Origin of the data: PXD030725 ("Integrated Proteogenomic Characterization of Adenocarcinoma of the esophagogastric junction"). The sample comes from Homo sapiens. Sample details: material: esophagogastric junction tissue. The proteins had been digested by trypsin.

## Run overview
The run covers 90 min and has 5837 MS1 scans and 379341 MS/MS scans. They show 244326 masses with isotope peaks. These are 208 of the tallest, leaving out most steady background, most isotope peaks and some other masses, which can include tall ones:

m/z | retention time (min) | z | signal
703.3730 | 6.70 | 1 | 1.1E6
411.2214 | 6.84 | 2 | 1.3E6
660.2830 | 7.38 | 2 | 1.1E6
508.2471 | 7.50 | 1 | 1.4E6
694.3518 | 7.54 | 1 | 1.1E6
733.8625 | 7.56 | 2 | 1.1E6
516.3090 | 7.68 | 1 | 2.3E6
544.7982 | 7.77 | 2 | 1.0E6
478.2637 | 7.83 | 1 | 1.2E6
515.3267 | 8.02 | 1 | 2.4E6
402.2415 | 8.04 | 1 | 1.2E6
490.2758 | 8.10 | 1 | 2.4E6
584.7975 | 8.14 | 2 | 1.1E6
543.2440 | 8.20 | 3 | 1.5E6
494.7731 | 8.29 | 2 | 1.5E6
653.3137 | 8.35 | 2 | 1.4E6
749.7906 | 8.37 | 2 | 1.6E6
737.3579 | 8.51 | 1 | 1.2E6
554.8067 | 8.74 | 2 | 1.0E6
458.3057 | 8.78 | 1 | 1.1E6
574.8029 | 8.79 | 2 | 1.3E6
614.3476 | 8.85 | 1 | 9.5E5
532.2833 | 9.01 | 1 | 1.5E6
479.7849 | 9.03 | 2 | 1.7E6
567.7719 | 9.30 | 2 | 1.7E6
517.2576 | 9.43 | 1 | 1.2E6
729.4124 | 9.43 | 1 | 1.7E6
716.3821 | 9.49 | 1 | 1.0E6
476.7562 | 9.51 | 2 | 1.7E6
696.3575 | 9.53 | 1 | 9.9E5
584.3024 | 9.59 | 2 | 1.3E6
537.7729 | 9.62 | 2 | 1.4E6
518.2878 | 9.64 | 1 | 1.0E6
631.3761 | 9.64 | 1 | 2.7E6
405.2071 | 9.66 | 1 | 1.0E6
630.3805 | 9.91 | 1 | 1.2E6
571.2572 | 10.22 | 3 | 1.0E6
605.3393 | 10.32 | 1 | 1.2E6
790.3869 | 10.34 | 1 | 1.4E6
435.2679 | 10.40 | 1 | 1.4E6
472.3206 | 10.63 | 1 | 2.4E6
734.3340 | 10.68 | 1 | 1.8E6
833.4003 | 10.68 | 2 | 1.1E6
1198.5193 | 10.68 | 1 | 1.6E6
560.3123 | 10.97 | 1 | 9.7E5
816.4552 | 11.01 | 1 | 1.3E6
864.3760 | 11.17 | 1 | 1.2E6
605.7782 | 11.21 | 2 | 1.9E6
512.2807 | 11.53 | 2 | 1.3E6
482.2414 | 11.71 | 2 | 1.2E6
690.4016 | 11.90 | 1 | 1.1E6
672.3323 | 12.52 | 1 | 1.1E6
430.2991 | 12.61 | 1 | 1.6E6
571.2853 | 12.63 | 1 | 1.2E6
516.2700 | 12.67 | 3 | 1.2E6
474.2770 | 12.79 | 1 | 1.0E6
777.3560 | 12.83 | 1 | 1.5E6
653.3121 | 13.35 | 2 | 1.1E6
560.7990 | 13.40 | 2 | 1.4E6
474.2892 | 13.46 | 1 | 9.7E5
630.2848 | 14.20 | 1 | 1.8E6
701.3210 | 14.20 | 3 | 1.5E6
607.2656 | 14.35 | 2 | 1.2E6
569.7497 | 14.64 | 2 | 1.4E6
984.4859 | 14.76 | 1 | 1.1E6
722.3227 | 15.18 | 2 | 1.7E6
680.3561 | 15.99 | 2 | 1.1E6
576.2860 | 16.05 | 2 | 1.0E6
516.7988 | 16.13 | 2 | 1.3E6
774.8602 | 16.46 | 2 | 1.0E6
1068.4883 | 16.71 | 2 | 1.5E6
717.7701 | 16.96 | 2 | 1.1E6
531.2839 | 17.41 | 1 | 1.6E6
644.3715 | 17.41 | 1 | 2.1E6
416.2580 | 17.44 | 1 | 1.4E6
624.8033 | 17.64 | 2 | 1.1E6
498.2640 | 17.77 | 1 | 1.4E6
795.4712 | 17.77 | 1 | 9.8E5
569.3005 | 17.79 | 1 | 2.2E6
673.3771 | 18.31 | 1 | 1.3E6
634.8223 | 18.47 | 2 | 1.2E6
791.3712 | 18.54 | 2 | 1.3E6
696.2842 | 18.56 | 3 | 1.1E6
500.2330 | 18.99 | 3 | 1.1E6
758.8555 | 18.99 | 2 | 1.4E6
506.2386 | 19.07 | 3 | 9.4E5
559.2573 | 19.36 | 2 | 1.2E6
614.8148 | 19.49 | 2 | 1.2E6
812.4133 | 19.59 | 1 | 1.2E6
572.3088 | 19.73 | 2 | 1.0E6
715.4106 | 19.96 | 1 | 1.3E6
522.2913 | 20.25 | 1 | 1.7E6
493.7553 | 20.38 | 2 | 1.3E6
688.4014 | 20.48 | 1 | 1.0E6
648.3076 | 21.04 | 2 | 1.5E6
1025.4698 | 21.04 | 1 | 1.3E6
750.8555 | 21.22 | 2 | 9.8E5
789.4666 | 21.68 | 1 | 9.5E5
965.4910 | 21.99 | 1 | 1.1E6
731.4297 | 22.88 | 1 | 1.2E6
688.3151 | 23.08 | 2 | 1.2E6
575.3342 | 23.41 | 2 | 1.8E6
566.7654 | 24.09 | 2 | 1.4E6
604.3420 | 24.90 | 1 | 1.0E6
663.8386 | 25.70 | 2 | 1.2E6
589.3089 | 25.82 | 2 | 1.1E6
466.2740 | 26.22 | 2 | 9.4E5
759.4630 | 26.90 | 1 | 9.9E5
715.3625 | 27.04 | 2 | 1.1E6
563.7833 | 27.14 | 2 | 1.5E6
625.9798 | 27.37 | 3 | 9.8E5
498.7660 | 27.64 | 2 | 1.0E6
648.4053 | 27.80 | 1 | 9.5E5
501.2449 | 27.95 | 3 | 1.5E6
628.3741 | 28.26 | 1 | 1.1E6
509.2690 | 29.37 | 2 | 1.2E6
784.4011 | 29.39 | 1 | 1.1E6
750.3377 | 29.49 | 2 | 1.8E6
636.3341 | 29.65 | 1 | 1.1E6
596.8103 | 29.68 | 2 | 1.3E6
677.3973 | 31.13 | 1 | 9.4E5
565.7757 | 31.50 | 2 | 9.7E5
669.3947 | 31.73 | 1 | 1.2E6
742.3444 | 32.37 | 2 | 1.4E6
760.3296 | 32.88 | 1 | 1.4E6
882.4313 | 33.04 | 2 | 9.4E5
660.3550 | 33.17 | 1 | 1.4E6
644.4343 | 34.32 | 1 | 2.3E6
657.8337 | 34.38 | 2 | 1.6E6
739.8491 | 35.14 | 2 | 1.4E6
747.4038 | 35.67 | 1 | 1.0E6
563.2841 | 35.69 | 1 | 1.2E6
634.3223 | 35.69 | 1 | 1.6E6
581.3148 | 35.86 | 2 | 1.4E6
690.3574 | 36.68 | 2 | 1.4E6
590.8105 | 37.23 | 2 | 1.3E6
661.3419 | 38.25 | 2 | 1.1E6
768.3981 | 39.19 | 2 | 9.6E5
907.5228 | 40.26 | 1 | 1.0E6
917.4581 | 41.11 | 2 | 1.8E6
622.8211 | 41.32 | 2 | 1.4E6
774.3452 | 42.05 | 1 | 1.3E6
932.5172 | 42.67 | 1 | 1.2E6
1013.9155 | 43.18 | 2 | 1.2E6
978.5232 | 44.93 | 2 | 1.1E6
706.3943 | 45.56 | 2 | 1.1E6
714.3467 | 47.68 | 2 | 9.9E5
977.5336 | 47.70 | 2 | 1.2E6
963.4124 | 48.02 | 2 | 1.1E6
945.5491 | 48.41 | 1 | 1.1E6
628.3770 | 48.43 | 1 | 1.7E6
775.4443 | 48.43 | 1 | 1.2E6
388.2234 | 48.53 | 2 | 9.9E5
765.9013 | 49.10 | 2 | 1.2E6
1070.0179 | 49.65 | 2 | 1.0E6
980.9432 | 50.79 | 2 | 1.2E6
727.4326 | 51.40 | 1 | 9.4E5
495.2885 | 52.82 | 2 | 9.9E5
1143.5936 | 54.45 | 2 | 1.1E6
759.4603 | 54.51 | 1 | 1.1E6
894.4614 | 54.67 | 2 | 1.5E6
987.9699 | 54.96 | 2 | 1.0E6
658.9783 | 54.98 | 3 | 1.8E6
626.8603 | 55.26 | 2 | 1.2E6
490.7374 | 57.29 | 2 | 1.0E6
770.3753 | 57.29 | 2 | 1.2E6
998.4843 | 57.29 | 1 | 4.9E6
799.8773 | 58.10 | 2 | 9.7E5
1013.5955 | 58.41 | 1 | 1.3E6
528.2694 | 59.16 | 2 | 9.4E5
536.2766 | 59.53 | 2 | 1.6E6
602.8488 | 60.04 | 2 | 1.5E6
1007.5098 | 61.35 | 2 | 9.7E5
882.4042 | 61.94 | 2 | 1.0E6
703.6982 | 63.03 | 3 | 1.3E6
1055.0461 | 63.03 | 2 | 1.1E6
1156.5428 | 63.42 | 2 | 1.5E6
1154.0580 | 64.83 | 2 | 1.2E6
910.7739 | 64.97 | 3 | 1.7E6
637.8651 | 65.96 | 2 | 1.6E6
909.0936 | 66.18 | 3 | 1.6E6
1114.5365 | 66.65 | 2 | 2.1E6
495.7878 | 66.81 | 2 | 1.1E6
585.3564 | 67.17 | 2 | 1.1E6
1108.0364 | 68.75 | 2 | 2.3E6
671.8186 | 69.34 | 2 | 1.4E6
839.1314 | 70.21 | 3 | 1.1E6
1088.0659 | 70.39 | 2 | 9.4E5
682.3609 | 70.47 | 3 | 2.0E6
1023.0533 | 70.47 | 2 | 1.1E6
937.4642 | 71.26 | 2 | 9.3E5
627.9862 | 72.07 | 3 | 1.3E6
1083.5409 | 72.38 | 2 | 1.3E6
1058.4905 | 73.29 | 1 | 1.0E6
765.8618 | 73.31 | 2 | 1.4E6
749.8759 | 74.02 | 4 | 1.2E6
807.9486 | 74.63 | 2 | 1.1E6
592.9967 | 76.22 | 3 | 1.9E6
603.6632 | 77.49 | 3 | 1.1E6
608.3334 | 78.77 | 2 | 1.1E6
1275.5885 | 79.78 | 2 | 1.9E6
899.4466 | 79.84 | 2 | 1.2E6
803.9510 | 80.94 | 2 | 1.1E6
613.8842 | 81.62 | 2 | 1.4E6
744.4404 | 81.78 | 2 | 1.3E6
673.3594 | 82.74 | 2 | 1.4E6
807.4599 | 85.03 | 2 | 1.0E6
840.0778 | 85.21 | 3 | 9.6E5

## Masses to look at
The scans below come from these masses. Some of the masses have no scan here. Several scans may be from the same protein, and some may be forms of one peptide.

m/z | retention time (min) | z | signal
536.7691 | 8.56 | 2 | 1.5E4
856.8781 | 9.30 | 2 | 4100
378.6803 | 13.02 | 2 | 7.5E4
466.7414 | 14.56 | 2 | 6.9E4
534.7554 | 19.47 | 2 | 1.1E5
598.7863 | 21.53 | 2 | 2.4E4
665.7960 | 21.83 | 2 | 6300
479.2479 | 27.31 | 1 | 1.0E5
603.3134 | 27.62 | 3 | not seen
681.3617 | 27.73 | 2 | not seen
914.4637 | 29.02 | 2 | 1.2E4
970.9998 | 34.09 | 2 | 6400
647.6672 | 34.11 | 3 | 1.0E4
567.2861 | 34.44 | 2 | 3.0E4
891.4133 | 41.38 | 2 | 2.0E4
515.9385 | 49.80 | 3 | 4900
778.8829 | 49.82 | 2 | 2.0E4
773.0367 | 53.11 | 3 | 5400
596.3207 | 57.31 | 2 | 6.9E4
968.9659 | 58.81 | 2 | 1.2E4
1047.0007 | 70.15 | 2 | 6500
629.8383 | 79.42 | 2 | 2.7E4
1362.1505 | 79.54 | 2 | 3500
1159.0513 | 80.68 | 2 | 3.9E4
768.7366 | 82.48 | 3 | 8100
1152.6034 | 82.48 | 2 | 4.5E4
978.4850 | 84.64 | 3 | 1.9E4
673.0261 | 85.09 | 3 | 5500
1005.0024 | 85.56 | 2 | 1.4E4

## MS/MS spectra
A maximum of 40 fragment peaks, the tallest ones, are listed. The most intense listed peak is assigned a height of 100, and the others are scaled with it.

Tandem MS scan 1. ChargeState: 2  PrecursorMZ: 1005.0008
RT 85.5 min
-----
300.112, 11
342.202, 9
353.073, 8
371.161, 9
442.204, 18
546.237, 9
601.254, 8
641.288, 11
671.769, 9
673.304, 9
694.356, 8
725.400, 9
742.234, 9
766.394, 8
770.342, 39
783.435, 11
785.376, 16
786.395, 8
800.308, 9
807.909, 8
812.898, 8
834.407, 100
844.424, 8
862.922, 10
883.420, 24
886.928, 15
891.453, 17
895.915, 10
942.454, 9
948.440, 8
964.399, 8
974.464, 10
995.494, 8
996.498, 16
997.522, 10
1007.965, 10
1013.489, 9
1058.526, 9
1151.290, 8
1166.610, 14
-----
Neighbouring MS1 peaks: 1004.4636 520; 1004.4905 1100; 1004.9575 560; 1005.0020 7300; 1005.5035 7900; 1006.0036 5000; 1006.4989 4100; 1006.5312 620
Identified fragments:
* 342.202 = b3
* 371.161 = y4
* 442.204 = y5
* 641.288 = y7
* 770.342 = y8
* 834.407 = y17 2+
* 883.420 = y9
* 942.454 = b9
* 995.494 = b10-H2O
* 996.498 = y10
* 1013.489 = b10
* 1166.610 = y12
Proposed peptide: DLLPSDMAVALLEAQAGTGH (confidence 0.90)
Protein: Plectin (PLEC, Q15149)

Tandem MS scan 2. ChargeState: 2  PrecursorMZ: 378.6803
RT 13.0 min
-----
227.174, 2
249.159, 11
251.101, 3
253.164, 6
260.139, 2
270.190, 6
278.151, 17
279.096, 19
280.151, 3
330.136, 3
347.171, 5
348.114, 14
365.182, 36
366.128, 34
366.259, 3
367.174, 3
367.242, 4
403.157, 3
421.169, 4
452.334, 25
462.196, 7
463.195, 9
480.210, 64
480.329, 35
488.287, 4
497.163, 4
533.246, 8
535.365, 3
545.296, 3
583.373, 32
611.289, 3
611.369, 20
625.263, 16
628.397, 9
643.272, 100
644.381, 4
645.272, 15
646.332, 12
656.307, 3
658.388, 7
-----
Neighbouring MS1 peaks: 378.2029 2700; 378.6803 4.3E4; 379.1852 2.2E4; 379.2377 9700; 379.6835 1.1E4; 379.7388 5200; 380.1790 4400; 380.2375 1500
Identified fragments: none
Proposed peptide: unknown

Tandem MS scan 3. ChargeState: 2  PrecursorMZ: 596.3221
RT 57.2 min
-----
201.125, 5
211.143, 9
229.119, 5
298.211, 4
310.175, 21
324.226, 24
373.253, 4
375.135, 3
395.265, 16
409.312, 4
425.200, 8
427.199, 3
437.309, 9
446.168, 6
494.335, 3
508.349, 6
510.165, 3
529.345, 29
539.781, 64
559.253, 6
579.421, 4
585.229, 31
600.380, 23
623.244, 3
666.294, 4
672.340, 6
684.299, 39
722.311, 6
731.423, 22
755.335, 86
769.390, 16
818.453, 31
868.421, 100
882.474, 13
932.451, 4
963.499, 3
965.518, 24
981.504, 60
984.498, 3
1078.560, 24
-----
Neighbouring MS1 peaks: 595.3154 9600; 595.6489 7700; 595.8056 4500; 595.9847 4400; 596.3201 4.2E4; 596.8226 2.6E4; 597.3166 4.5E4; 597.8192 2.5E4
Identified fragments:
* 211.143 = b2
* 298.211 = internal LLA
* 310.175 = y2
* 324.226 = b3
* 375.135 = internal VC[Carbamidomethyl]D
* 395.265 = internal PLLA
* 425.200 = y3
* 437.309 = b4
* 446.168 = internal AVC[Carbamidomethyl]D
* 508.349 = b5
* 539.781 = y9 2+
* 585.229 = y4
* 666.294 = y5-H2O
* 684.299 = y5
* 755.335 = y6
* 868.421 = y7
* 882.474 = b8
* 963.499 = y8-H2O
* 981.504 = y8
* 1078.560 = y9
Proposed peptide: LPLLAVC[Carbamidomethyl]DYK (confidence 0.99)
Protein: Plectin (PLEC, Q15149)
Likely interfering peptide: EVFSMAGVVVR (2+, m/z 597.32): b2 229.119, y3 373.253, y5 529.345, y6 600.380, b7 722.311, y7 731.423, y8 818.453, y9 965.518

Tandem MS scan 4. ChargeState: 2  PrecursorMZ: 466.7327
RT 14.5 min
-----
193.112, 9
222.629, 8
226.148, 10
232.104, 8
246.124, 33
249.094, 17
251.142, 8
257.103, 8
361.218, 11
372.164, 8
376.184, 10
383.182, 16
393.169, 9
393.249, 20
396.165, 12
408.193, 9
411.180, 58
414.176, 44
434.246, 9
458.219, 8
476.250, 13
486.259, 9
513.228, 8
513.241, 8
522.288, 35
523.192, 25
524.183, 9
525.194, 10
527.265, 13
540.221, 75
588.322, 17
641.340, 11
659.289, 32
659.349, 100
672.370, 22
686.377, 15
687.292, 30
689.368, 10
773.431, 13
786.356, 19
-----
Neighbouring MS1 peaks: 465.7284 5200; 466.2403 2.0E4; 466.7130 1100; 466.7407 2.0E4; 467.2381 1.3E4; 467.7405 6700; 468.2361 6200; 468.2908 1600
Identified fragments:
* 246.124 = a2
* 376.184 = internal EFV
* 383.182 = a3
* 393.169 = b3-H2O
* 393.249 = y3
* 396.165 = internal HEF-H2O
* 411.180 = b3
* 414.176 = internal HEF
* 458.219 = prec-NH3 2+
* 513.241 = internal HEFV
* 522.288 = y4
* 540.221 = b4
* 641.340 = y5-H2O
* 659.349 = y5
* 687.292 = b5
* 786.356 = b6
Proposed peptide: C[Carbamidomethyl]LHEFVK (confidence 0.99)
Protein: Endophilin-B2 (SH3GLB2, Q9NR46)

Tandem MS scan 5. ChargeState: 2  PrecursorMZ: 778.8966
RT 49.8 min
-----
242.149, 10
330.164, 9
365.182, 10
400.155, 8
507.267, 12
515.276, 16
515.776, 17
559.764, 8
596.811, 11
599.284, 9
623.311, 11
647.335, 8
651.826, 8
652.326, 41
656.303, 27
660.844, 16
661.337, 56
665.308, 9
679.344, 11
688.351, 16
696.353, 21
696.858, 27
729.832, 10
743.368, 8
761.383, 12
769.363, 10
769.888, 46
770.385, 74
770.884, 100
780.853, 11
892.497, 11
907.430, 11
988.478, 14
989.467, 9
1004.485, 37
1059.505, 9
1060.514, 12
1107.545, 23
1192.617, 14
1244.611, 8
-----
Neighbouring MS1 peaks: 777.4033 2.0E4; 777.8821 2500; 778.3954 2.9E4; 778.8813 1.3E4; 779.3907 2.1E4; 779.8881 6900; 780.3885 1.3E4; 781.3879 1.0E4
Identified fragments:
* 330.164 = internal SLE
* 365.182 = y3
* 515.276 = b9 2+
* 515.776 = b9 2+ M+1
* 596.811 = b10 2+
* 651.826 = b11-H2O 2+
* 652.326 = b11-NH3 2+
* 660.844 = b11 2+
* 665.308 = y5
* 679.344 = y11 2+
* 696.353 = b12 2+
* 696.858 = b12 2+ M+1
* 761.383 = b7-H2O
* 769.888 = prec-H2O 2+
* 770.385 = prec-NH3 2+
* 770.884 = prec-NH3 2+ M+1
* 892.497 = b8
* 907.430 = y7
* 1107.545 = y9
* 1192.617 = b10
* 1244.611 = y10
Proposed peptide: QALHSLELHYQAF (confidence 0.99)
Protein: Plectin (PLEC, Q15149)

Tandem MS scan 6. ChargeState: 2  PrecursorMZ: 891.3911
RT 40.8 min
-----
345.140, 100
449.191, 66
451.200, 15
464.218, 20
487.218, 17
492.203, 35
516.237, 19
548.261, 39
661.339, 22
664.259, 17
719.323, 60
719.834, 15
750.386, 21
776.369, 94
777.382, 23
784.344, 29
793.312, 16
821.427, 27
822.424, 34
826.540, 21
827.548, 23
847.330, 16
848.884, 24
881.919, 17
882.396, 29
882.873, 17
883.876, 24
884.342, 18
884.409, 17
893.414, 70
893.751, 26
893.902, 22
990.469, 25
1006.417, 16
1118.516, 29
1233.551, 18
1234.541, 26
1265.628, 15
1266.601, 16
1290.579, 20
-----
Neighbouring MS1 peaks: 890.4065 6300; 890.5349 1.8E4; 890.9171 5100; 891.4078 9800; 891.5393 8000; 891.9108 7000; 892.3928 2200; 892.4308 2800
Identified fragments:
* 345.140 = b3
* 449.191 = y3
* 487.218 = y8-NH3 2+
* 492.203 = b4
* 548.261 = y4
* 661.339 = y5
* 664.259 = b6
* 719.323 = y12 2+
* 776.369 = y6
* 882.396 = prec-H2O 2+
* 882.873 = prec-NH3 2+
* 990.469 = y8
* 1006.417 = b9
* 1118.516 = y9
* 1233.551 = y10
* 1234.541 = b11
* 1290.579 = y11
Proposed peptide: SQEFGDQDVDLVNC[Carbamidomethyl]R (confidence 0.99)
Protein: Lysine-specific demethylase 3B (KDM3B, Q7LBC6)

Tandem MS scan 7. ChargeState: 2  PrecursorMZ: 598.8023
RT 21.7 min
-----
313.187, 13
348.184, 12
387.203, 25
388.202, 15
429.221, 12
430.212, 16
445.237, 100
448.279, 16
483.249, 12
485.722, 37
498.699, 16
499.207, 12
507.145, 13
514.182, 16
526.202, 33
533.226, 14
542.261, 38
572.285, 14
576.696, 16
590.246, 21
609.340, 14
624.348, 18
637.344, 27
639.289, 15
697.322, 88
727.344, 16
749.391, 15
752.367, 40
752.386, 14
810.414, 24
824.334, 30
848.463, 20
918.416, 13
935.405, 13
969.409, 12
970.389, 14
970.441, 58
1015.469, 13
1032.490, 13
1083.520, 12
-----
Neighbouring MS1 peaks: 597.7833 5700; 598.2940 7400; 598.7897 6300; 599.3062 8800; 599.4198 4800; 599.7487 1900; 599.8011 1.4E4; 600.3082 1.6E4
Identified fragments:
* 348.184 = y3
* 387.203 = b3
* 445.237 = y4
* 485.722 = y8 2+
* 526.202 = internal C[Carbamidomethyl]LHD
* 542.261 = y9 2+
* 637.344 = b5
* 697.322 = y6
* 752.367 = b6
* 810.414 = y7
* 970.441 = y8
* 1032.490 = b9-H2O
* 1083.520 = y9
Proposed peptide: LLC[Carbamidomethyl]LHDPSNK (confidence 0.99)
Protein: Lysine-specific demethylase 3B (KDM3B, Q7LBC6)

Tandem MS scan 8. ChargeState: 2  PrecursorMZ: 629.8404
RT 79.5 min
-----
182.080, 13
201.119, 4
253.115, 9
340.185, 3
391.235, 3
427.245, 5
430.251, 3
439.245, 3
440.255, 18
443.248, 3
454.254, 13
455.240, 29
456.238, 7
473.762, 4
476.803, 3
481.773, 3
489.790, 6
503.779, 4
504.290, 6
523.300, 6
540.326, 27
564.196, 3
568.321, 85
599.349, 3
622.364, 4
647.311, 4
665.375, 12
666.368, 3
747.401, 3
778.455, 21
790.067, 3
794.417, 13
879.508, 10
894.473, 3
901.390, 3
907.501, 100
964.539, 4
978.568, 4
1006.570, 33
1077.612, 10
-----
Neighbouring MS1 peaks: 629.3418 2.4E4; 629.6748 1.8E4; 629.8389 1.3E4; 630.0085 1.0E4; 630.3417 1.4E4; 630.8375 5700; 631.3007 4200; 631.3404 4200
Identified fragments:
* 182.080 = y1
* 253.115 = y2
* 340.185 = internal PLE
* 427.245 = a4
* 454.254 = b8 2+
* 455.240 = b4
* 540.326 = a5
* 568.321 = b5
* 665.375 = b6
* 778.455 = b7
* 879.508 = a8
* 907.501 = b8
* 978.568 = a9
* 1006.570 = b9
* 1077.612 = b10
Proposed peptide: LGFHLPLEVAY (confidence 0.99)
Protein: Plectin (PLEC, Q15149)

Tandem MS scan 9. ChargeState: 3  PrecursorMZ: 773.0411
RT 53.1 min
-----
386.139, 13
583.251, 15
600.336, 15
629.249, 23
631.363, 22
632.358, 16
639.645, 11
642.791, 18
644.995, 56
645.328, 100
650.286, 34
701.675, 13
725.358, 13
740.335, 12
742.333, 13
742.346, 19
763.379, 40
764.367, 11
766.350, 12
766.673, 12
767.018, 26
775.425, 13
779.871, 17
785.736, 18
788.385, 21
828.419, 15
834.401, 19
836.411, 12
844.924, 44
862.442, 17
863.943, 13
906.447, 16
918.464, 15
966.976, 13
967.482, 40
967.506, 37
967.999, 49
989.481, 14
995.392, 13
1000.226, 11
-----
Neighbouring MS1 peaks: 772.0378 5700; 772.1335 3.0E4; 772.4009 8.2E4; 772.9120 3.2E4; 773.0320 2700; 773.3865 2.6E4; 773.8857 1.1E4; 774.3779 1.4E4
Identified fragments:
* 629.249 = b6
* 631.363 = y5
* 742.346 = b7
* 767.018 = prec-H2O 3+
* 779.871 = y14-NH3 2+
* 788.385 = y14 2+
* 836.411 = y15-NH3 2+
* 844.924 = y15 2+
* 918.464 = y16 2+
* 966.976 = y17 2+
Proposed peptide: [Gln->pyro-Glu]-QSGEPFLQDGSC[Carbamidomethyl]INVAPHLHK (confidence 0.90)
Protein: Lysine-specific demethylase 3B (KDM3B, Q7LBC6)

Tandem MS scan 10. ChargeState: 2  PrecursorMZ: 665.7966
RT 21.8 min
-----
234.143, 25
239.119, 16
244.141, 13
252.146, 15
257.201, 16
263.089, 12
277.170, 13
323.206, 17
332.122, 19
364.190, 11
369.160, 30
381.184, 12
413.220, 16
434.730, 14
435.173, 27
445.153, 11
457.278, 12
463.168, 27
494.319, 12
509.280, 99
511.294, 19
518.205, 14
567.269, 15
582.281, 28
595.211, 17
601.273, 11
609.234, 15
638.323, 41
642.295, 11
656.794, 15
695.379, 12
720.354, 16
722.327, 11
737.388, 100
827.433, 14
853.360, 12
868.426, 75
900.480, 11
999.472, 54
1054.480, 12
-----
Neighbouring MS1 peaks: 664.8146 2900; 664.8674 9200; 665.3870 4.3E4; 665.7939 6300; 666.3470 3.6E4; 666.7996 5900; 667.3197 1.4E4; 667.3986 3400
Identified fragments:
* 332.122 = b3
* 435.173 = a4
* 445.153 = b4-H2O
* 463.168 = b4
* 509.280 = y4
* 601.273 = y10 2+
* 638.323 = y5
* 656.794 = prec-H2O 2+
* 720.354 = y6-NH3
* 737.388 = y6
* 868.426 = y7
* 999.472 = y8
Proposed peptide: EAMMMVEPHQK (confidence 0.99)
Protein: Lysine-specific demethylase 3B (KDM3B, Q7LBC6)

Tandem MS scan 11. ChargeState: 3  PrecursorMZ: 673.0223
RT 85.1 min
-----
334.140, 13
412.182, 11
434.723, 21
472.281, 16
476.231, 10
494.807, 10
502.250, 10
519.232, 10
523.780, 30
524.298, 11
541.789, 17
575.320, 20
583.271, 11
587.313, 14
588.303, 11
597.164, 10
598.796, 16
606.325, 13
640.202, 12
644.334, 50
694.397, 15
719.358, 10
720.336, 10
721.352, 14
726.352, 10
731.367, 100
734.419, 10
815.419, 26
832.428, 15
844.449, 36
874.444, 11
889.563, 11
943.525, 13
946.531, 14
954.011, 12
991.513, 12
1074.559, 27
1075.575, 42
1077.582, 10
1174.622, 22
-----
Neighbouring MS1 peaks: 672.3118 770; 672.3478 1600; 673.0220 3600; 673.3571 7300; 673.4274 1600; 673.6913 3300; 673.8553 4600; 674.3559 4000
Identified fragments:
* 472.281 = y4
* 519.232 = b5
* 587.313 = y5
* 644.334 = y6
* 731.367 = y7
* 832.428 = b8
* 844.449 = y8
* 943.525 = y9
* 1074.559 = b10
Proposed peptide: D[Dehydrated]GHNLISLLEVLSGDSLPR (confidence 0.70); or DGHNLIS[Dehydrated]LLEVLSGDSLPR (confidence 0.10)
Localization is not certain.
Protein: Plectin (PLEC, Q15149), if the peptide is right

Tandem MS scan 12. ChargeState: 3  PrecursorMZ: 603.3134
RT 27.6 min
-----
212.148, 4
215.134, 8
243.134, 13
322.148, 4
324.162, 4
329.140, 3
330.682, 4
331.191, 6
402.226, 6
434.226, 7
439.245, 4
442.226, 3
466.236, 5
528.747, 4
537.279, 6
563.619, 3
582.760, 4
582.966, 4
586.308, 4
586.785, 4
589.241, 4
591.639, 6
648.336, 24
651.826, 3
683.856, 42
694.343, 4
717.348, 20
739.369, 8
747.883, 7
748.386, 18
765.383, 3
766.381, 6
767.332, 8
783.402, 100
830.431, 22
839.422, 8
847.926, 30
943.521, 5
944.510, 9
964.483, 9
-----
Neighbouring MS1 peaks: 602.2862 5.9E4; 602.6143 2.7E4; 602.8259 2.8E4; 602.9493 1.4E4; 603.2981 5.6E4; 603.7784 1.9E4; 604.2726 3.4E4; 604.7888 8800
Identified fragments:
* 243.134 = b2
* 442.226 = b4
* 648.336 = y13 2+
* 683.856 = y14 2+
* 717.348 = y7
* 739.369 = y15-NH3 2+
* 747.883 = y15 2+
* 783.402 = y16 2+
* 830.431 = y8
* 839.422 = y17-NH3 2+
* 847.926 = y17 2+
* 943.521 = y9
Proposed peptide: LEAQAGTGHIIDPATSAR (confidence 0.90)
Protein: Plectin (PLEC, Q15149)

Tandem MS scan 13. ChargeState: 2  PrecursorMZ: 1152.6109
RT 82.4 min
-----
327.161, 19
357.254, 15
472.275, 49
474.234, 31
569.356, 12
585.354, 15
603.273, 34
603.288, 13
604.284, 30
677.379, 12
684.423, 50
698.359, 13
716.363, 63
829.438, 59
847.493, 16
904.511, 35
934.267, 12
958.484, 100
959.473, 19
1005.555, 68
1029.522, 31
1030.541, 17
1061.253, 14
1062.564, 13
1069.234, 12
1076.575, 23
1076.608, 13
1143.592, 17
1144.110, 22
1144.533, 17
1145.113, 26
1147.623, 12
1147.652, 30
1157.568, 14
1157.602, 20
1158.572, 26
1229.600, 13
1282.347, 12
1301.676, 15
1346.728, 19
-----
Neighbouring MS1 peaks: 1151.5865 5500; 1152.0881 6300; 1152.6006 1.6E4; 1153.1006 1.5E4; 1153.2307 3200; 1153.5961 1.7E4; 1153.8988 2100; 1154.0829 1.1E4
Identified fragments:
* 327.161 = b4
* 357.254 = y3
* 472.275 = y4
* 474.234 = b5
* 585.354 = y5
* 603.273 = b6
* 684.423 = y6
* 698.359 = b7-H2O
* 716.363 = b7
* 829.438 = b8
* 847.493 = y7
* 904.511 = y8
* 958.484 = b9
* 1005.555 = y9
* 1029.522 = b10
* 1076.608 = y10
* 1143.592 = prec-H2O 2+
* 1144.110 = prec-NH3 2+
* 1147.623 = y11
* 1157.568 = b11
* 1346.728 = y13
Proposed peptide: PGTAFELLEAQAATGYVIDPIK (confidence 0.99)
Protein: Plectin (PLEC, Q15149)

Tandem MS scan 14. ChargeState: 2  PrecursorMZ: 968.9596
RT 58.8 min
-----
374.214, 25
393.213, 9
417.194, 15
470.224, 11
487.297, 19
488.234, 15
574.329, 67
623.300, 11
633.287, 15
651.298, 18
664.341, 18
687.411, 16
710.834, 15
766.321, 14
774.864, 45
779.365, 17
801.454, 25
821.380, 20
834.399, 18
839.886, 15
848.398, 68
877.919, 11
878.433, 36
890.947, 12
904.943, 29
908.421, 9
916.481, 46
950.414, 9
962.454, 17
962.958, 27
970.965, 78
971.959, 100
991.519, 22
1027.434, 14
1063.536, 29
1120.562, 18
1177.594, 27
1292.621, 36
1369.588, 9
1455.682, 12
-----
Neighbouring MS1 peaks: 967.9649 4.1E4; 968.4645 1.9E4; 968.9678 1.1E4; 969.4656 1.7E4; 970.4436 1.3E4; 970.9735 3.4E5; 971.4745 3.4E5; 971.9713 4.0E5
Identified fragments:
* 374.214 = y3
* 470.224 = b5-CH4SO
Proposed peptide: VAEM[Oxidation]SRAQARAEEDAQR isolated at M+3 (confidence 0.55)
Protein: Plectin (PLEC, Q15149), if the peptide is right

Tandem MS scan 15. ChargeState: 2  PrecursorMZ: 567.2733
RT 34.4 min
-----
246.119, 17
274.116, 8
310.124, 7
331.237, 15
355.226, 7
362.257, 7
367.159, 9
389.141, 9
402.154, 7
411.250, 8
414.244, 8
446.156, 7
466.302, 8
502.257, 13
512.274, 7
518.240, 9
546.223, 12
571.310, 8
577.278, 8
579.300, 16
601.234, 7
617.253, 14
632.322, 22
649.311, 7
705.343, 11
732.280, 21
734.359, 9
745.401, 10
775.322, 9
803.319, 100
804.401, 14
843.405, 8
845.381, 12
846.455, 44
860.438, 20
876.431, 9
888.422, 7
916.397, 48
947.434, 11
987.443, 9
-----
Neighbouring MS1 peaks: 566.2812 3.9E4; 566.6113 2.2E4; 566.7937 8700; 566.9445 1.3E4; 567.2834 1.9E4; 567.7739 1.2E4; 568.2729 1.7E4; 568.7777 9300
Identified fragments: none
Proposed peptide: no confident match

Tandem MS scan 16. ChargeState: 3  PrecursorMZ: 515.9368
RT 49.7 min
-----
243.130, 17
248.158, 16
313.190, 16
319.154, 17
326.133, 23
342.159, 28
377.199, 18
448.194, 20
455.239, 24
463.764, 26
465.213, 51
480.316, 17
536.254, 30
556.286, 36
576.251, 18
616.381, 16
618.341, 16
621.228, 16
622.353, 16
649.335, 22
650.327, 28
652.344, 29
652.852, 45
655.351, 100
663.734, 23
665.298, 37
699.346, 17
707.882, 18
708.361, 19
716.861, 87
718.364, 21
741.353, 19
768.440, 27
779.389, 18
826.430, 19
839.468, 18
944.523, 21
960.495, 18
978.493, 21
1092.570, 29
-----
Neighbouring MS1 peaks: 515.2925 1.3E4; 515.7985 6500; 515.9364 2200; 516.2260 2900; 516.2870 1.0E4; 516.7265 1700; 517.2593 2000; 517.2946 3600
Identified fragments:
* 243.130 = b2
* 342.159 = y2
* 455.239 = y3
* 465.213 = internal AQHQ
* 556.286 = y4
* 652.344 = y11 2+
* 655.351 = y5
* 708.361 = y12-NH3 2+
* 716.861 = y12 2+
* 768.440 = y6
* 839.468 = y7
Proposed peptide: LEAQHQALVTLWH (confidence 0.99)
Protein: Plectin (PLEC, Q15149)

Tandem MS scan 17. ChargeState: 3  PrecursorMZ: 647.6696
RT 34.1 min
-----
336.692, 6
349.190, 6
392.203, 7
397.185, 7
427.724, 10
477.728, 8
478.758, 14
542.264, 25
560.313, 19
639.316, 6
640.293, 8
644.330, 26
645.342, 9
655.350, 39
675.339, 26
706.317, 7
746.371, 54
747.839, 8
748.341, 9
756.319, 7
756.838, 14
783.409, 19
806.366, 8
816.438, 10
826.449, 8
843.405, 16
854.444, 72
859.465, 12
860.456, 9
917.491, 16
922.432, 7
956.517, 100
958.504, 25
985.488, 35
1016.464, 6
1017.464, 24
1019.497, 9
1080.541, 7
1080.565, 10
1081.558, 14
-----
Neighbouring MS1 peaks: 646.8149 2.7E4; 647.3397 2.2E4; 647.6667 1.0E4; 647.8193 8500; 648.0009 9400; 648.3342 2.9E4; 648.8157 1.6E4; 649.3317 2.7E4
Identified fragments:
* 392.203 = b6 2+
* 397.185 = b3-NH3
* 427.724 = b7 2+
* 478.758 = y9 2+
* 542.264 = b4
* 560.313 = y5
* 655.350 = b5
* 675.339 = y6
* 746.371 = y7
* 783.409 = b6
* 826.449 = a7
* 854.444 = b7
* 859.465 = y8
* 956.517 = y9
* 985.488 = b8
Proposed peptide: RQEQIQAMPLADSQAVR (confidence 0.99)
Protein: Plectin (PLEC, Q15149)

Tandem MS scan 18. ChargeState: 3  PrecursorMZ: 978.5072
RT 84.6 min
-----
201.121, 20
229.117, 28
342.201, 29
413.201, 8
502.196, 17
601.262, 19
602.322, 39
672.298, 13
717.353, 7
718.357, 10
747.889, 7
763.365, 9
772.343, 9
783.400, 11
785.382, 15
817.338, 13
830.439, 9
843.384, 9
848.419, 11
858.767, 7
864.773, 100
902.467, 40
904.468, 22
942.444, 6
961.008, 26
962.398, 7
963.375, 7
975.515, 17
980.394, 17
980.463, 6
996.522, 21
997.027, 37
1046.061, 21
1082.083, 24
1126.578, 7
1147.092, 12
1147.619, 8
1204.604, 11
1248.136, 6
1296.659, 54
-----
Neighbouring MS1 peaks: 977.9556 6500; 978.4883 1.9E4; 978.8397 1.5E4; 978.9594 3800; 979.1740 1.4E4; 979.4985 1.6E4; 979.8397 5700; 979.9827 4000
Compared with scan 1, the neutral mass is about 924.51 Da heavier. The peaks in common include that scan's b3 and b9. Moved by the same mass, divided by the ion's charge: scan 1's y17 2+ to 1296.659 (y26 2+ here).
Identified fragments:
* 201.121 = a2
* 229.117 = b2
* 342.201 = b3
* 413.201 = internal LPSD
* 502.196 = internal PSDMA
* 601.262 = internal PSDMAV
* 602.322 = y6
* 717.353 = y7
* 747.889 = y15 2+
* 772.343 = b7
* 783.400 = y16 2+
* 830.439 = y8
* 843.384 = b8
* 864.773 = y26 3+
* 902.467 = y27 3+
* 904.468 = y18 2+
* 942.444 = b9
* 961.008 = y19 2+
* 996.522 = y20 2+
* 997.027 = y20 2+ M+1
* 1046.061 = y21 2+
* 1126.578 = b11
* 1147.092 = y23 2+
* 1204.604 = y24 2+
* 1248.136 = y25 2+
* 1296.659 = y26 2+
Proposed peptide: DLLPSDMAVALLEAQAGTGHIIDPATSAR (confidence 0.99)
Protein: Plectin (PLEC, Q15149)

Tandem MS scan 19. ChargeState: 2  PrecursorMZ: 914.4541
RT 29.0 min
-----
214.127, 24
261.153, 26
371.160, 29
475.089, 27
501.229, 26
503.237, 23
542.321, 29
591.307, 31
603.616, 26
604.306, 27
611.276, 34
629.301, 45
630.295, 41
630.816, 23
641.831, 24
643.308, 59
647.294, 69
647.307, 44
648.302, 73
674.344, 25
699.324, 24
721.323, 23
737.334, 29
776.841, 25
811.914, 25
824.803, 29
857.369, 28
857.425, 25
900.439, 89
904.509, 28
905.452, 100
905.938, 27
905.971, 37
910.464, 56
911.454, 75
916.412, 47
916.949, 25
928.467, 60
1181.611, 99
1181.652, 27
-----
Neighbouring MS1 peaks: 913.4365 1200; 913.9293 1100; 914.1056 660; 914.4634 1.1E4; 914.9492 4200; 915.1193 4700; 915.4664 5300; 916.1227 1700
Identified fragments:
* 261.153 = y2
* 501.229 = y5-NH3
* 591.307 = y12 2+
* 641.831 = y13 2+
* 647.294 = b7
* 674.344 = y7
* 857.425 = b9
* 900.439 = y9
* 905.452 = prec-H2O 2+
* 905.938 = prec-NH3 2+
* 910.464 = b10-H2O
* 911.454 = b10-NH3
* 928.467 = b10
* 1181.611 = y12
Proposed peptide: STATGQTPLAPEVGGAENK (confidence 0.80)
Protein: Lysine-specific demethylase 3B (KDM3B, Q7LBC6), if the peptide is right

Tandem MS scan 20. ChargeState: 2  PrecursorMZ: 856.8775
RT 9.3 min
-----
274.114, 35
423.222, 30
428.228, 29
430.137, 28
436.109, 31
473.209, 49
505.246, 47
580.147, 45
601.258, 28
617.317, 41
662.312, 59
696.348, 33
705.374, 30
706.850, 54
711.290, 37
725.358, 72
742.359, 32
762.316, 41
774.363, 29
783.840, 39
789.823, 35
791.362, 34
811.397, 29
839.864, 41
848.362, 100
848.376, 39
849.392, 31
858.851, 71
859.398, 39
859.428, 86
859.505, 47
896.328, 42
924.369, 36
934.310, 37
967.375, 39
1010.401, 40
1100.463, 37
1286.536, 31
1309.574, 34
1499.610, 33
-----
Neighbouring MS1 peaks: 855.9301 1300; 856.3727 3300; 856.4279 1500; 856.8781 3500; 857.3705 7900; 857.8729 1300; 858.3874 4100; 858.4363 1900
Identified fragments:
* 505.246 = y4
* 662.312 = b5
* 848.362 = prec-NH3 2+
Proposed peptide: FKEQEQDDSTVAC[Carbamidomethyl]R (confidence 0.60)
Protein: Lysine-specific demethylase 3B (KDM3B, Q7LBC6), if the peptide is right

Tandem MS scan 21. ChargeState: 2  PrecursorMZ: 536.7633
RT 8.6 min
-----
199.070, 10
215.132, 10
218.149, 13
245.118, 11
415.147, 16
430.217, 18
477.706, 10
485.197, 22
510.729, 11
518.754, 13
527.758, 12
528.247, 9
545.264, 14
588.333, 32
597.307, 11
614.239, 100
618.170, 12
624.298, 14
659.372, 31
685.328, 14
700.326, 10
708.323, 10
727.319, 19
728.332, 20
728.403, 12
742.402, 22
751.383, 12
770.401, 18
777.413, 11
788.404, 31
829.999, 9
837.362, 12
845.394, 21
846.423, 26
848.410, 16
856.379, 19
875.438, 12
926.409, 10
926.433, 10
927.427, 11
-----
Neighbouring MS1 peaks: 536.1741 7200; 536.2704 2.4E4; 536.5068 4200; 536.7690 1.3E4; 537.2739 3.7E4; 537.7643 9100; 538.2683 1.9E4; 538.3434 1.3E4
Identified fragments:
* 218.149 = y2
* 485.197 = b5
* 527.758 = prec-H2O 2+
* 528.247 = prec-NH3 2+
* 588.333 = y5
* 614.239 = b6
* 659.372 = y6
* 727.319 = b7
* 770.401 = y7-H2O
* 788.404 = y7
* 837.362 = b8-H2O
* 875.438 = y8
* 926.433 = b9
* 927.427 = y9-NH3
Proposed peptide: QS[Dehydrated]SEAEIQAK (confidence 0.55); or QSSE[Dehydrated]AEIQAK (confidence 0.15); or QSS[Dehydrated]EAEIQAK (confidence 0.15)
Localization is not certain.
Protein: Plectin (PLEC, Q15149)

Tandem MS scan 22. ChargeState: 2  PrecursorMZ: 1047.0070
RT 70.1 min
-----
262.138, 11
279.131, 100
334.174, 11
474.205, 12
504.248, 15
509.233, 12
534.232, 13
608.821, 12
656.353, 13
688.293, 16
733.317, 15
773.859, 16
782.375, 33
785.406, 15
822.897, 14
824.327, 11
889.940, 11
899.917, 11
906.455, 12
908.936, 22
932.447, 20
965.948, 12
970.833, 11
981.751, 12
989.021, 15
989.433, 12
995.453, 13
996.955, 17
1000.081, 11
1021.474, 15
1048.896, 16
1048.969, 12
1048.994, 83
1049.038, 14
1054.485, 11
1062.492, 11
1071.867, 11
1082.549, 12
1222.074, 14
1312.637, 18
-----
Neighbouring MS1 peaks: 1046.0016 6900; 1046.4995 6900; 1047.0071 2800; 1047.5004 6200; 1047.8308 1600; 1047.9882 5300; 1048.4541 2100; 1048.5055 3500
Identified fragments:
* 279.131 = y2
* 504.248 = internal PASFT
* 509.233 = y4-H2O
* 656.353 = b6
* 782.375 = y7
* 785.406 = b7
Proposed peptide: TLVVQDEPVGGDTPASFTPY (confidence 0.60)
Protein: Lysine-specific demethylase 3B (KDM3B, Q7LBC6), if the peptide is right

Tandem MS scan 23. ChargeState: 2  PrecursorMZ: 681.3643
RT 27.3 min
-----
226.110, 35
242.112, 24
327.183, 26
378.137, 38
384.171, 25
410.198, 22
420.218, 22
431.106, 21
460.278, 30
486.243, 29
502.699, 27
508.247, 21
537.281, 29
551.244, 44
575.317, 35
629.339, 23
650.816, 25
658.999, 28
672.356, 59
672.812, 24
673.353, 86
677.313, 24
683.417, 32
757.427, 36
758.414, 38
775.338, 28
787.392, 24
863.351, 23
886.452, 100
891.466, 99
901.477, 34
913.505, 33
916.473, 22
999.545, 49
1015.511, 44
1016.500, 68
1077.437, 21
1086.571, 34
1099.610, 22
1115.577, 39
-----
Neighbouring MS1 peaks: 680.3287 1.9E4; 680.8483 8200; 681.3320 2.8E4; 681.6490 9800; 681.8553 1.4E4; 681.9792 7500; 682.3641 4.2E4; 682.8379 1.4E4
Identified fragments: none
Proposed peptide: none found

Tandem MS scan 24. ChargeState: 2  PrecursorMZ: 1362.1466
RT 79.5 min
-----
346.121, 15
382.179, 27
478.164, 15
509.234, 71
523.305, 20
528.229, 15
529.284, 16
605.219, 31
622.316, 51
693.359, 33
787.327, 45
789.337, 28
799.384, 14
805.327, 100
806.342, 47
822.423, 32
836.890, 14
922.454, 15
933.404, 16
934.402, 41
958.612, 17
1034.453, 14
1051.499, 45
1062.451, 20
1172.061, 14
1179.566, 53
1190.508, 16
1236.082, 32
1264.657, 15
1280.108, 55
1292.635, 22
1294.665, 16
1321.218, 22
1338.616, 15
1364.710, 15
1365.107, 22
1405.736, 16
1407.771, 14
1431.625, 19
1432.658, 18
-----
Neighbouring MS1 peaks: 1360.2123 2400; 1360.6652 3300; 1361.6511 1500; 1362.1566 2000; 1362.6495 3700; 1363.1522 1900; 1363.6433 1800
Identified fragments:
* 346.121 = b3
* 509.234 = y4
* 605.219 = b5
* 622.316 = y5
* 693.359 = y6
* 787.327 = b7-H2O
* 805.327 = b7
* 922.454 = y8
* 933.404 = b8
* 1034.453 = y9-NH3
* 1051.499 = y9
* 1179.566 = y10
* 1190.508 = b10
* 1292.635 = y11
* 1405.736 = y12
* 1431.625 = b12
Proposed peptide: SEEMQTVQQEQLLQETQALQQSF (confidence 0.99)
Protein: Plectin (PLEC, Q15149)

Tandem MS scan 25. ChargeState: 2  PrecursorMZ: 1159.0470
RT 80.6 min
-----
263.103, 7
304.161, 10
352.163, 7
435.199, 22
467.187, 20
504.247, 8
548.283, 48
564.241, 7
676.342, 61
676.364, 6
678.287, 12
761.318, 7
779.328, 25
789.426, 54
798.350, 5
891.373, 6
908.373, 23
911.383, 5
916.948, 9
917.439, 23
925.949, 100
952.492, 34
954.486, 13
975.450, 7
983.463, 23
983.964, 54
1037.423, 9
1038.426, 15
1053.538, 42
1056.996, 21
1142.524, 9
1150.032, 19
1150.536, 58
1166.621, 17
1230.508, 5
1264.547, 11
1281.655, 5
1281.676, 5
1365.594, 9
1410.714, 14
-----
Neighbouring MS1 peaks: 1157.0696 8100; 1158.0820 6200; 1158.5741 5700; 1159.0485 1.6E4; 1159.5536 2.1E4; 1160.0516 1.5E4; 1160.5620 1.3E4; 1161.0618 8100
Identified fragments:
* 263.103 = internal FD
* 304.161 = y2
* 352.163 = b3
* 435.199 = y3
* 467.187 = b4
* 548.283 = y4
* 564.241 = b5
* 676.342 = y5
* 678.287 = b6
* 761.318 = b7-H2O
* 779.328 = b7
* 789.426 = y6
* 908.373 = b8
* 916.948 = y15-H2O 2+
* 917.439 = y15-NH3 2+
* 925.949 = y15 2+
* 952.492 = y7
* 983.463 = y16 2+
* 1037.423 = b9
* 1053.538 = y8
* 1056.996 = y17 2+
* 1150.032 = prec-H2O 2+
* 1150.536 = prec-NH3 2+
* 1166.621 = y9
* 1264.547 = b11
* 1365.594 = b12
Proposed peptide: GFFDPNTEENLTYLQLMER (confidence 0.99)
Protein: Plectin (PLEC, Q15149)

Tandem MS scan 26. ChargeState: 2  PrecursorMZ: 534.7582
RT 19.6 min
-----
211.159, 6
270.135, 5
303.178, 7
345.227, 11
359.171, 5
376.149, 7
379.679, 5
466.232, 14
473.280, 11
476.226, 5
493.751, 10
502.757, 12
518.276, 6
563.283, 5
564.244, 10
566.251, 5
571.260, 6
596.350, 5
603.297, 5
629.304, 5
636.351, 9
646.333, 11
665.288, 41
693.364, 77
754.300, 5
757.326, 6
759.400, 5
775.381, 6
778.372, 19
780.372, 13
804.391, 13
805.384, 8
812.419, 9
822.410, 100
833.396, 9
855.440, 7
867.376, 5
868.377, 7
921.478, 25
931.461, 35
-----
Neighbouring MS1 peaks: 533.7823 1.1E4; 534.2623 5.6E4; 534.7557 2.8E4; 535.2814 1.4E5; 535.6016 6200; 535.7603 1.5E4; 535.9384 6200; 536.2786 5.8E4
Identified fragments:
* 345.227 = y3
* 376.149 = b3
* 473.280 = y4
* 502.757 = prec-CH4SO 2+
* 636.351 = y5
* 693.364 = y6
* 804.391 = y7-H2O
* 805.384 = y7-NH3
* 822.410 = y7
* 921.478 = y8
Proposed peptide: M[Oxidation]VEGYQGLR (confidence 0.99)
Protein: Plectin (PLEC, Q15149)

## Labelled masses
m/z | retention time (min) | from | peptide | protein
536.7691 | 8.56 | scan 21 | QS[Dehydrated]SEAEIQAK (site uncertain) | PLEC
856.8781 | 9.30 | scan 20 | FKEQEQDDSTVAC[Carbamidomethyl]R (uncertain) | KDM3B, if the peptide is right
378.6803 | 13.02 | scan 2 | unlabelled | -
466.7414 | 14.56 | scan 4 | C[Carbamidomethyl]LHEFVK | SH3GLB2
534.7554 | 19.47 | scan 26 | M[Oxidation]VEGYQGLR | PLEC
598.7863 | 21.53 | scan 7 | LLC[Carbamidomethyl]LHDPSNK | KDM3B
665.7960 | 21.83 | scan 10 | EAMMMVEPHQK | KDM3B
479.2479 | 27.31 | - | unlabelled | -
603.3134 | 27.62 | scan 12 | LEAQAGTGHIIDPATSAR | PLEC
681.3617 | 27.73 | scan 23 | unlabelled | -
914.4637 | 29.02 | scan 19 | STATGQTPLAPEVGGAENK (uncertain) | KDM3B, if the peptide is right
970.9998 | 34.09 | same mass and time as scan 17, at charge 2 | RQEQIQAMPLADSQAVR | PLEC
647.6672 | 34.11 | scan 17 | RQEQIQAMPLADSQAVR | PLEC
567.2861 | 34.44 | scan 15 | unlabelled | -
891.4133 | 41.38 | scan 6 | SQEFGDQDVDLVNC[Carbamidomethyl]R | KDM3B
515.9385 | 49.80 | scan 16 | LEAQHQALVTLWH | PLEC
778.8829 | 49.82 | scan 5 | QALHSLELHYQAF | PLEC
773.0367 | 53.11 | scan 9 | [Gln->pyro-Glu]-QSGEPFLQDGSC[Carbamidomethyl]INVAPHLHK | KDM3B
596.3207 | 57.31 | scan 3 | LPLLAVC[Carbamidomethyl]DYK | PLEC
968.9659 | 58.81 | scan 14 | VAEM[Oxidation]SRAQARAEEDAQR isolated at M+3 (uncertain) | PLEC, if the peptide is right
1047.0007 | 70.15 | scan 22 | TLVVQDEPVGGDTPASFTPY (uncertain) | KDM3B, if the peptide is right
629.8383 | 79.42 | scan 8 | LGFHLPLEVAY | PLEC
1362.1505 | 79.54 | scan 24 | SEEMQTVQQEQLLQETQALQQSF | PLEC
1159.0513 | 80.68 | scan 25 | GFFDPNTEENLTYLQLMER | PLEC
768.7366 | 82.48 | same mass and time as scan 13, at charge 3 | PGTAFELLEAQAATGYVIDPIK | PLEC
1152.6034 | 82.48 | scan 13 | PGTAFELLEAQAATGYVIDPIK | PLEC
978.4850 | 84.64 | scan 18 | DLLPSDMAVALLEAQAGTGHIIDPATSAR | PLEC
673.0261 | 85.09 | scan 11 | D[Dehydrated]GHNLISLLEVLSGDSLPR (uncertain) | PLEC, if the peptide is right
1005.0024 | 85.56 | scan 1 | DLLPSDMAVALLEAQAGTGH | PLEC

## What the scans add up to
- Scans 1, 3, 5, 8, 12, 13, 16, 17, 18, 21, 24, 25 and 26: 13 peptides of Plectin (PLEC, Q15149). These scans cover residues 308-316, 944-953, 1009-1021, 1061-1073, 1366-1382, 1564-1573, 2610-2632, 3184-3212, 3951-3961, 4097-4118 and 4226-4244 of its 4684 residues. Scans 11 and 14 may belong here too.
- Scans 6, 7, 9 and 10: 4 peptides of Lysine-specific demethylase 3B (KDM3B, Q7LBC6). These scans cover residues 893-913, 1007-1017, 1390-1399 and 1435-1449 of its 1761 residues. Scans 19, 20 and 22 may belong here too.